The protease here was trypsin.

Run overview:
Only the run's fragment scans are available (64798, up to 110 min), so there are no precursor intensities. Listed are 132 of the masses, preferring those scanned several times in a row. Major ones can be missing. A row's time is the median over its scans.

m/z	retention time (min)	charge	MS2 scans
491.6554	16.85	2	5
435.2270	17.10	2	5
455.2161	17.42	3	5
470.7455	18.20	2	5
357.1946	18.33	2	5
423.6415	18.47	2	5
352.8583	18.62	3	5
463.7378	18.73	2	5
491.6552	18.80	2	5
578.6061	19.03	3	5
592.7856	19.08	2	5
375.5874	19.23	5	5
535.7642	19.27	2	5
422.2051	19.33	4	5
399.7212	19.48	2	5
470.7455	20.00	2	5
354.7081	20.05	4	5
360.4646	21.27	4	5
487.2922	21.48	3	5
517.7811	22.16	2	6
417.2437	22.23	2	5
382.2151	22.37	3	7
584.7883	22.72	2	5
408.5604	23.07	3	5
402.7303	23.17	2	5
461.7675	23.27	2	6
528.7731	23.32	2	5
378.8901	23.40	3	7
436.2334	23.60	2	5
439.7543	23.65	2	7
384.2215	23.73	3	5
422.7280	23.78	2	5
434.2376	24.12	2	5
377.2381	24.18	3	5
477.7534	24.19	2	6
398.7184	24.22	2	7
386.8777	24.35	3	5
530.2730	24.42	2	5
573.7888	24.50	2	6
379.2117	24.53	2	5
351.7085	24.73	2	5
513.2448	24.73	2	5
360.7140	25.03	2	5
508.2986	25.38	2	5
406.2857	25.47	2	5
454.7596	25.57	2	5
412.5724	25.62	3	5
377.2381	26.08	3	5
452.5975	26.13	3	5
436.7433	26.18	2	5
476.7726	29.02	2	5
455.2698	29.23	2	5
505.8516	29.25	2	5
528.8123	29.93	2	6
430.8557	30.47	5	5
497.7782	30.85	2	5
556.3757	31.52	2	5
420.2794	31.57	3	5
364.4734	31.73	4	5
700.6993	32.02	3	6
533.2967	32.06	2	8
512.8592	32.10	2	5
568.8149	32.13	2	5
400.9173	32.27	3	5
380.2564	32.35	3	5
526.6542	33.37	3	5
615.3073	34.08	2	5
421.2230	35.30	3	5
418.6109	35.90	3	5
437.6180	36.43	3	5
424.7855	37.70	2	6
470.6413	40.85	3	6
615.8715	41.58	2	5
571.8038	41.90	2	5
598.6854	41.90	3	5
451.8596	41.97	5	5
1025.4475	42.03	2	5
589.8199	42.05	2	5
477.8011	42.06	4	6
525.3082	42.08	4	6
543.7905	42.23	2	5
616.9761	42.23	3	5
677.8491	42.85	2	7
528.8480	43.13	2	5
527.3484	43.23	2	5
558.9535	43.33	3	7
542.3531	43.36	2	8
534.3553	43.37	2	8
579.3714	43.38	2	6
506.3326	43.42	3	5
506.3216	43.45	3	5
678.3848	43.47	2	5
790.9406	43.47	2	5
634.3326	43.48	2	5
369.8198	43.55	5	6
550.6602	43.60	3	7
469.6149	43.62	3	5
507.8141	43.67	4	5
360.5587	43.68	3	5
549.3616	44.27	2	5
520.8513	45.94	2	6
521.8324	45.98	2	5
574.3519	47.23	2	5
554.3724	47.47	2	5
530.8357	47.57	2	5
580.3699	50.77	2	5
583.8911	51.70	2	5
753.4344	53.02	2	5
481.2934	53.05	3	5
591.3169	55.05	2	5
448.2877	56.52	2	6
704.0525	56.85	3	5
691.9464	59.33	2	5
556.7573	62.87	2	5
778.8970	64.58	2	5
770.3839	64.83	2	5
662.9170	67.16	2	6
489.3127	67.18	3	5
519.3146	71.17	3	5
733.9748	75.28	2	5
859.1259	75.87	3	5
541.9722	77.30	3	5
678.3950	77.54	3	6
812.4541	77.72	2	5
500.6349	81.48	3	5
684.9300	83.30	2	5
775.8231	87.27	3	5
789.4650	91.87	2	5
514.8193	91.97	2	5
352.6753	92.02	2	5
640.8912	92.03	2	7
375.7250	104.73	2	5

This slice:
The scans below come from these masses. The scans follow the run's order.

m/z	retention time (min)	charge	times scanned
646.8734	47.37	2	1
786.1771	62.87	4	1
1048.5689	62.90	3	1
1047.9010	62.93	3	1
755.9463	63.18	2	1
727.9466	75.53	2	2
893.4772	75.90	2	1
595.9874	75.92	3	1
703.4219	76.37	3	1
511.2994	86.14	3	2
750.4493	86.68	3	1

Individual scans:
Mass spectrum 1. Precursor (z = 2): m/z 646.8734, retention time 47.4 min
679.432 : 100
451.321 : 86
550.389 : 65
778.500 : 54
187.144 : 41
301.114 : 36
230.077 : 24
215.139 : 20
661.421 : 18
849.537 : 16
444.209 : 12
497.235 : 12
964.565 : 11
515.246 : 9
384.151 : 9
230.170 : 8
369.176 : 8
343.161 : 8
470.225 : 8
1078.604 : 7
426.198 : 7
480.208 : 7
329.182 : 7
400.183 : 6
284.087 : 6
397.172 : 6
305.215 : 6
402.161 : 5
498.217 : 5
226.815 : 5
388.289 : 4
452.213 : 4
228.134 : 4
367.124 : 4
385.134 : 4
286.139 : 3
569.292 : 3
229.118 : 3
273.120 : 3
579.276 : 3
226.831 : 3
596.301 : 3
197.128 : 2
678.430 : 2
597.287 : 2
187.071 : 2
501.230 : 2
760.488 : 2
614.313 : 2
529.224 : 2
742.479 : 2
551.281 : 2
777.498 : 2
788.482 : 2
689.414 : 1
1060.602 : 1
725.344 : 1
Peak labels: 451.321 y1 +K[TMTpro], 550.389 y2 +V, 679.432 y3 +E, 778.500 y4 +V, 849.537 y5 +A, 964.565 y6 +D, 1078.604 y7 +N, 215.139 b2 +TL, 329.182 b3 +N, 444.209 b4 +D, 515.246 b5 +A, 614.313 b6 +V, 661.421 y3-H2O, 760.488 y4-H2O, 1060.602 y7-H2O, 197.128 b2-H2O, 426.198 b4-H2O, 497.235 b5-H2O, 498.217 b5-NH3, 596.301 b6-H2O, 597.287 b6-NH3, 725.344 b7-H2O, 187.144 a2, 187.071 int. DA, 228.134 int. LN, 229.118 int. VE, 230.077 int. ND, 286.139 int. DAV, 301.114 int. NDA, 343.161 int. LND, 400.183 int. NDAV, 305.215 whole tag
Likeliest peptide: TLNDAVEVK[TMTpro]
Conf.: firm

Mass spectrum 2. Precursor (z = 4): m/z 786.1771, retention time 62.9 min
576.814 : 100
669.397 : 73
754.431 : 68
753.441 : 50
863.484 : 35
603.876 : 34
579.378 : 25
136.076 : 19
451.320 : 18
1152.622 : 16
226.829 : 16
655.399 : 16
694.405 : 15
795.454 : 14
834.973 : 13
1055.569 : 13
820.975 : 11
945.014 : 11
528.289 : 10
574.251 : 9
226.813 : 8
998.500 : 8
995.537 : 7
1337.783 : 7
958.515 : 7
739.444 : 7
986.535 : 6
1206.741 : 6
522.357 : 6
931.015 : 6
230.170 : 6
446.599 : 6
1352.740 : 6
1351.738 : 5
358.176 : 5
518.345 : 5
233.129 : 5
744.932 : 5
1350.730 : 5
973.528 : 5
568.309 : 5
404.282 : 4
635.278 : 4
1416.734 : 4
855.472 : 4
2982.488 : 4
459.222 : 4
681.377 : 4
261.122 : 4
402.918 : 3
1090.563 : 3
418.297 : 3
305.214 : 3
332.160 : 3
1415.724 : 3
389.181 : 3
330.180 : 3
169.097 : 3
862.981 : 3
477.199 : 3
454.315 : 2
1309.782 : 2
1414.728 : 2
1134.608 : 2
Peak labels: 451.320 y1 +K[TMTpro], 522.357 y2 +A, 579.378 y3 +G, 694.405 y4 +D, 795.454 y5 +T, 958.515 y6 +Y, 1055.569 y7 +P, 528.289 y7++, 1152.622 y8 +P, 576.814 y8++, 1416.734 y10 +YT, 404.282 b1 +[TMTpro]-V, 454.315 b3++ +K[TMTpro]A, 518.345 b4++ +Q, 1206.741 b6 +GN, 603.876 b6++, 1337.783 b7 +M, 669.397 b7++, 753.441 b9++ +PA, 834.973 b10++ +Y, 863.484 b11++ +G, 945.014 b12++ +Y, 995.537 b13++ +T, 1134.608 y8-H2O, 744.932 b9-NH3++, 986.535 b13-H2O++, 1309.782 a7, 169.097 int. PA, 233.129 int. PY-CO, 261.122 int. PY, 332.160 int. PAY, 358.176 int. PPY, 389.181 int. PAYG, 459.222 int. YTPP, 477.199 int. PYTD, 574.251 int. PPYTD, 136.076 Imm-Y, 305.214 whole tag
Likeliest peptide: [TMTpro]-VK[TMTpro]AQGNMPAYGYTPPYTDGAK[TMTpro]
Conf.: firm

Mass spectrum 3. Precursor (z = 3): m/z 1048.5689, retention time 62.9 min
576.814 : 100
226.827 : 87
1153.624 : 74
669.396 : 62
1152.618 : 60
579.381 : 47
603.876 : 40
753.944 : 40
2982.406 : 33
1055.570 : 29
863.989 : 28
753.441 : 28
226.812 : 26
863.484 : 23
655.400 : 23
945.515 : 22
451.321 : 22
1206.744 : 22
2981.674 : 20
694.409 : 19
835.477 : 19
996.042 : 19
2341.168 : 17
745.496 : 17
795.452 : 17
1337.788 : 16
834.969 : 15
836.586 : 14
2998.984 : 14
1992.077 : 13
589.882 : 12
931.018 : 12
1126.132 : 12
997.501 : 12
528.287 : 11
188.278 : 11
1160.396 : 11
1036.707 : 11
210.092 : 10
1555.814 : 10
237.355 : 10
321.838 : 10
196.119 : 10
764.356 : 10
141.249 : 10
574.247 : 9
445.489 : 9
Peak labels: 451.321 y1 +K[TMTpro], 579.381 y3 +GA, 694.409 y4 +D, 795.452 y5 +T, 1055.570 y7 +PY, 528.287 y7++, 1152.618 y8 +P, 576.814 y8++, 836.586 b2 +[TMTpro]-VK[TMTpro], 1206.744 b6, 603.876 b6++, 1337.788 b7 +M, 669.396 b7++, 753.441 b9++ +PA, 834.969 b10++ +Y, 863.484 b11++ +G, 574.247 int. PPYTD, 753.944 b9++ isotope, 835.477 b10++ isotope, 863.989 b11++ isotope, 1153.624 y8 isotope
Likeliest peptide: [TMTpro]-VK[TMTpro]AQGNMPAYGYTPPYTDGAK[TMTpro] with an M+2 precursor
Conf.: firm

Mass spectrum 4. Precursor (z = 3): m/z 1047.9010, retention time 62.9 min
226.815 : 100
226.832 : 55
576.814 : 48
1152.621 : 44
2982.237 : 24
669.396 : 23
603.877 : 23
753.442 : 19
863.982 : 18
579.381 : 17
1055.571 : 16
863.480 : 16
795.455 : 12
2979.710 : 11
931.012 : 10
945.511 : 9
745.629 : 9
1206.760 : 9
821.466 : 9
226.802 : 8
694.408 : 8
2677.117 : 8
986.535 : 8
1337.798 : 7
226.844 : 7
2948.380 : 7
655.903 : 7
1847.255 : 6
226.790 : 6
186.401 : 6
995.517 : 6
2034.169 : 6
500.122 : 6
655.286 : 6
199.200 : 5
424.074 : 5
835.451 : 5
Same neutral mass as scan 2, in a different charge state and at about the same time. Recurring here: scan 2's b9++, b11++, y3, y4, y5, y7, y8 and y8++.
Peak labels: 579.381 y3 +GAK[TMTpro], 694.408 y4 +D, 795.455 y5 +T, 1055.571 y7 +PY, 1152.621 y8 +P, 576.814 y8++, 1206.760 b6, 603.877 b6++, 1337.798 b7 +M, 669.396 b7++, 753.442 b9++ +PA, 863.480 b11++ +YG, 986.535 b13-H2O++, 863.982 b11++ isotope
Likeliest peptide: [TMTpro]-VK[TMTpro]AQGNMPAYGYTPPYTDGAK[TMTpro]
Conf.: good

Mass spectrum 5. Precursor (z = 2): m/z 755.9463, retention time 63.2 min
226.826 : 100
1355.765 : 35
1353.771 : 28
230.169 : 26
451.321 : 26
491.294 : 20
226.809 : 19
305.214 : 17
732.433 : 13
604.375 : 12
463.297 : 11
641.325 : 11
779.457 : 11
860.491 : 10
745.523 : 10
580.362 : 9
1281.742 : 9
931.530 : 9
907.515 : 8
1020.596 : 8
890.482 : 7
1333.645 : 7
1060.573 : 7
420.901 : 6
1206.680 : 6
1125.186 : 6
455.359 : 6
Peak labels: 451.321 y1 +K[TMTpro], 580.362 y2 +E, 779.457 y4 +QA, 907.515 y5 +Q, 1020.596 y6 +L, 491.294 b1 +[TMTpro]-W, 604.375 b2 +L, 732.433 b3 +Q, 860.491 b4 +Q, 931.530 b5 +A, 1060.573 b6 +E, 890.482 y5-NH3, 463.297 a1, 305.214 whole tag
Likeliest peptide: [TMTpro]-WLQQAEK[TMTpro]
Conf.: firm

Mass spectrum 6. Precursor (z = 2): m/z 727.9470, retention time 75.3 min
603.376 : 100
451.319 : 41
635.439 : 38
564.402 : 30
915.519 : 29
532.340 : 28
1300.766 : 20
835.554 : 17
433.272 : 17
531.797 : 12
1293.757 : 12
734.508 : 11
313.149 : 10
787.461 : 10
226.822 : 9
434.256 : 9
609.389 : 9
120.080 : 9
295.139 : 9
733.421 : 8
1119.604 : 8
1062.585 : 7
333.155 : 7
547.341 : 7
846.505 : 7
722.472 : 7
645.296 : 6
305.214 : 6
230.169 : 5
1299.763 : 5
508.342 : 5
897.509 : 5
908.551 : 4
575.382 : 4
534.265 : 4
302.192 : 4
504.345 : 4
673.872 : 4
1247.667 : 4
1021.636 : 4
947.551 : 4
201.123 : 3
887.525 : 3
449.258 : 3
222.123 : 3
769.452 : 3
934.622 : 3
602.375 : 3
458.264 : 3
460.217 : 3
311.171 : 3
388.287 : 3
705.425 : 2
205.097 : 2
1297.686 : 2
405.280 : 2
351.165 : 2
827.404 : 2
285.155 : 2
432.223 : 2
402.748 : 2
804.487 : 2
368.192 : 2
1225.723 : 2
Peak labels: 451.319 y1 +K[TMTpro], 508.342 y2 +G, 609.389 y3 +T, 722.472 y4 +L, 908.551 y5 +W, 1021.636 y6 +L, 434.256 b1 +[TMTpro]-E, 547.341 b2 +L, 733.421 b3 +W, 846.505 b4 +L, 947.551 b5 +T, 705.425 a3, 305.214 whole tag
Likeliest peptide: [TMTpro]-ELWLTGK[TMTpro]
Conf.: firm
Likely co-fragmented peptide: [TMTpro]-QVAPSQFGQVTVALK[TMTpro] (3+, m/z 727.77): 532.340 b2, 564.402 y2, 603.376 b3, 635.439 y3, 734.508 y4, 787.461 b5, 835.554 y5, 915.519 b6, 934.622 y6, 1062.585 b7, 1119.604 b8, 1247.667 b9

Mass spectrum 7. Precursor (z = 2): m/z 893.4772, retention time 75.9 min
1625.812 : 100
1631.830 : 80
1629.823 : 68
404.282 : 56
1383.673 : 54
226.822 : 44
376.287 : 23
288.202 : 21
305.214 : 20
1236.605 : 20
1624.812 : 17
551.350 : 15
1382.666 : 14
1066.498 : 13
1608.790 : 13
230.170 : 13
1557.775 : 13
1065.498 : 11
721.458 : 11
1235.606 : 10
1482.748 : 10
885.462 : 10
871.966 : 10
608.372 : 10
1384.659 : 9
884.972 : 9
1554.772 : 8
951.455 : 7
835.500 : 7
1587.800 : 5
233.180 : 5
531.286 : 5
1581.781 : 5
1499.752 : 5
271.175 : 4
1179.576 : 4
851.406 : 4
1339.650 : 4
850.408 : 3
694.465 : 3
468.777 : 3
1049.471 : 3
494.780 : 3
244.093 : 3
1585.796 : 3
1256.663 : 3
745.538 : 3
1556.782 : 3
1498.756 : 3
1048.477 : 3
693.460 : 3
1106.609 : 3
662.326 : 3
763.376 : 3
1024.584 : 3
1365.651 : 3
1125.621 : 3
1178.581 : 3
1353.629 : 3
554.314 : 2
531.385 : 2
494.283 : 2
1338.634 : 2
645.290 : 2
Peak labels: 288.202 y2 +LR, 531.286 y5 +GGE, 662.326 y6 +M, 763.376 y7 +T, 850.408 y8 +S, 951.455 y9 +T, 1065.498 y10 +N, 1178.581 y11 +I, 1235.606 y12 +G, 1382.666 y13 +F, 404.282 b1 +[TMTpro]-V, 551.350 b2 +F, 608.372 b3 +G, 721.458 b4 +I, 835.500 b5 +N, 1498.756 b12, 271.175 y2-NH3, 1048.477 y10-NH3, 1365.651 y13-NH3, 1106.609 b8-H2O, 376.287 a1, 693.460 a4, 244.093 int. GGE, 305.214 whole tag, 1049.471 y10-NH3 isotope, 1066.498 y10 isotope, 1499.752 b12 isotope
Likeliest peptide: [TMTpro]-VFGINTSTMGGELR
Conf.: firm

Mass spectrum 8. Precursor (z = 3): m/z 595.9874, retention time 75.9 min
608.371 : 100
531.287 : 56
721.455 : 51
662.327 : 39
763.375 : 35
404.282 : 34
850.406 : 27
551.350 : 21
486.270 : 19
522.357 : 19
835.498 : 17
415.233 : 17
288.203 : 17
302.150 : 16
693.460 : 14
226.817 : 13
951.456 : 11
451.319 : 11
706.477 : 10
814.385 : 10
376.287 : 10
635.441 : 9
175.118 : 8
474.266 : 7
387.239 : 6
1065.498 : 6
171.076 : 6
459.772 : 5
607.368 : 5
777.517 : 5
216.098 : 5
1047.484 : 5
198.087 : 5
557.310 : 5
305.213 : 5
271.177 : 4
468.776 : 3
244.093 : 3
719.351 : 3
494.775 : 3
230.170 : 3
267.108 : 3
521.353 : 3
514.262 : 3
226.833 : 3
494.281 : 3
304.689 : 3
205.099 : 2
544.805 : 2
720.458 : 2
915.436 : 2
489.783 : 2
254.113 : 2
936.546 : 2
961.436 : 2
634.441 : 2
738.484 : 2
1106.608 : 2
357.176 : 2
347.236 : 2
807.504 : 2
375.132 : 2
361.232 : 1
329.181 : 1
Same neutral mass as scan 7, in a different charge state and at about the same time. Shared peaks include that scan's b5, y2, y5, y6, y7, y8, y9 and y10.
Peak labels: 175.118 y1 +R, 288.203 y2 +L, 474.266 y4 +GE, 531.287 y5 +G, 662.327 y6 +M, 763.375 y7 +T, 850.406 y8 +S, 951.456 y9 +T, 1065.498 y10 +N, 404.282 b1 +[TMTpro]-V, 551.350 b2 +F, 608.371 b3 +G, 721.455 b4 +I, 835.498 b5 +N, 936.546 b6 +T, 271.177 y2-NH3, 514.262 y5-NH3, 1047.484 y10-H2O, 1106.608 b8-H2O, 376.287 a1, 693.460 a4, 807.504 a5, 198.087 int. NT-H2O, 216.098 int. NT, 244.093 int. GGE, 329.181 int. INT, 357.176 int. GGEL, 375.132 int. MGGE, 305.213 whole tag
Likeliest peptide: [TMTpro]-VFGINTSTMGGELR
Conf.: firm

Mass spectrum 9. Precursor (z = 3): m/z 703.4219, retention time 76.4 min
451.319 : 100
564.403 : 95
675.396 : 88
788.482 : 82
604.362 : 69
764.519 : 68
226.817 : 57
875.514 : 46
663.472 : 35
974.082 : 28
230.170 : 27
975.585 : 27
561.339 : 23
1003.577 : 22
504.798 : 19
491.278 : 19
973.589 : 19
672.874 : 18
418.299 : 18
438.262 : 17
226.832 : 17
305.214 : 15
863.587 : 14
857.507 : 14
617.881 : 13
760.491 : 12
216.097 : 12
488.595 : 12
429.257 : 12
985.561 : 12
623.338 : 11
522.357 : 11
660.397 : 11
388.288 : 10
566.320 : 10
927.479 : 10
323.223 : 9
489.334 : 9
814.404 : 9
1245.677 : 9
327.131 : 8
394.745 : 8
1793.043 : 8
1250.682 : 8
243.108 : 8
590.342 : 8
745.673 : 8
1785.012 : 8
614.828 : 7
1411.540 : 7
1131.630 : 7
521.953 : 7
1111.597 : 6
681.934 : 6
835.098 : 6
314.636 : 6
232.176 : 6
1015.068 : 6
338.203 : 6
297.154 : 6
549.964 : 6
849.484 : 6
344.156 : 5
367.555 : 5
Peak labels: 451.319 y1 +K[TMTpro], 564.403 y2 +I, 663.472 y3 +V, 764.519 y4 +T, 863.587 y5 +V, 418.299 b1 +[TMTpro]-L, 489.334 b2 +A, 604.362 b3 +D, 675.396 b4 +A, 788.482 b5 +L, 875.514 b6 +S, 1003.577 b7 +Q, 1131.630 b8 +Q, 1245.677 b9 +N, 857.507 b6-H2O, 985.561 b7-H2O, 760.491 a5, 216.097 int. SQ, 243.108 int. QN, 344.156 int. SQQ, 305.214 whole tag
Likeliest peptide: [TMTpro]-LADALSQQNVTVIK[TMTpro]
Conf.: firm

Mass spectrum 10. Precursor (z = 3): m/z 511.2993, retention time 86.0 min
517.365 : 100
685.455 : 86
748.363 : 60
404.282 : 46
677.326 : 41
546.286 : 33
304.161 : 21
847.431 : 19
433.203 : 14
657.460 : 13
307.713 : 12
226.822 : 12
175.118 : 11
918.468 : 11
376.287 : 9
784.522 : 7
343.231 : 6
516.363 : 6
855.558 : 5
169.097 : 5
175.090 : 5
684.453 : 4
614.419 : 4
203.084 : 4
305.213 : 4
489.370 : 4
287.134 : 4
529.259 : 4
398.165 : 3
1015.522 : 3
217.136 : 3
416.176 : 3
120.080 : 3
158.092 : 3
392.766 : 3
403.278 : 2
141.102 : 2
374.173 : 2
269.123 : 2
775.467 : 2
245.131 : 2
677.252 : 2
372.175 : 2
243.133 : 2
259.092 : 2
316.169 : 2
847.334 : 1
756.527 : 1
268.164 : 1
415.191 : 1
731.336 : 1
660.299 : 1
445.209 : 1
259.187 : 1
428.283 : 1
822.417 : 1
Peak labels: 175.118 y1 +R, 304.161 y2 +E, 433.203 y3 +E, 546.286 y4 +L, 677.326 y5 +M, 748.363 y6 +A, 847.431 y7 +V, 918.468 y8 +A, 1015.522 y9 +P, 404.282 b1 +[TMTpro]-V, 517.365 b2 +L, 614.419 b3 +P, 685.455 b4 +A, 784.522 b5 +V, 855.558 b6 +A, 158.092 y1-NH3, 287.134 y2-NH3, 415.191 y3-H2O, 416.176 y3-NH3, 529.259 y4-NH3, 660.299 y5-NH3, 731.336 y6-NH3, 376.287 a1, 489.370 a2, 657.460 a4, 756.527 a5, 141.102 int. PA-CO, 169.097 int. PA, 175.090 int. AM-CO, 203.084 int. AM, 217.136 int. ML-CO, 243.133 int. LE, 245.131 int. ML, 259.092 int. EE, 268.164 int. PAV, 316.169 int. AML, 372.175 int. LEE, 374.173 int. MLE, 445.209 int. AMLE, 305.213 whole tag
Likeliest peptide: [TMTpro]-VLPAVAMLEER
Conf.: firm

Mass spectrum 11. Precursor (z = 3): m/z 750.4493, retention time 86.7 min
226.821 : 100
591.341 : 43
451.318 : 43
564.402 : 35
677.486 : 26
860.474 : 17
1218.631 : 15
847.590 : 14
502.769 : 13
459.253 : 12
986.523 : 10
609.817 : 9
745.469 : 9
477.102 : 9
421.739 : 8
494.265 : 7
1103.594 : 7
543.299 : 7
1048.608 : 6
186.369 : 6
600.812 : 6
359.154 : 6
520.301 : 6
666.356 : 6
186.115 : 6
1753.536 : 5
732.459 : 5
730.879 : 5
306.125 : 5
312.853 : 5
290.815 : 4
Peak labels: 451.318 y1 +K[TMTpro], 564.402 y2 +L, 677.486 y3 +L, 847.590 y5 +GI, 520.301 b2 +[TMTpro]-SQ, 591.341 b3 +A, 860.474 b6 +PTA, 1103.594 b9 +GSV, 1218.631 b10 +D, 986.523 b8-H2O, 359.154 int. GSVD
Likeliest peptide: [TMTpro]-SQAPTAGSVDLAGILLK[TMTpro]
Conf.: firm

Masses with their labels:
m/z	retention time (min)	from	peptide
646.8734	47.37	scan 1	TLNDAVEVK[TMTpro]
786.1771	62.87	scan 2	[TMTpro]-VK[TMTpro]AQGNMPAYGYTPPYTDGAK[TMTpro]
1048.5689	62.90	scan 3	[TMTpro]-VK[TMTpro]AQGNMPAYGYTPPYTDGAK[TMTpro] with an M+2 precursor
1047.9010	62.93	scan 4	[TMTpro]-VK[TMTpro]AQGNMPAYGYTPPYTDGAK[TMTpro]
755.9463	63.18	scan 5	[TMTpro]-WLQQAEK[TMTpro]
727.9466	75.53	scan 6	[TMTpro]-ELWLTGK[TMTpro]
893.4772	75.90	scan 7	[TMTpro]-VFGINTSTMGGELR
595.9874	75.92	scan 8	[TMTpro]-VFGINTSTMGGELR
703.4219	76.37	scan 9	[TMTpro]-LADALSQQNVTVIK[TMTpro]
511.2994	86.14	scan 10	[TMTpro]-VLPAVAMLEER
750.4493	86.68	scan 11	[TMTpro]-SQAPTAGSVDLAGILLK[TMTpro]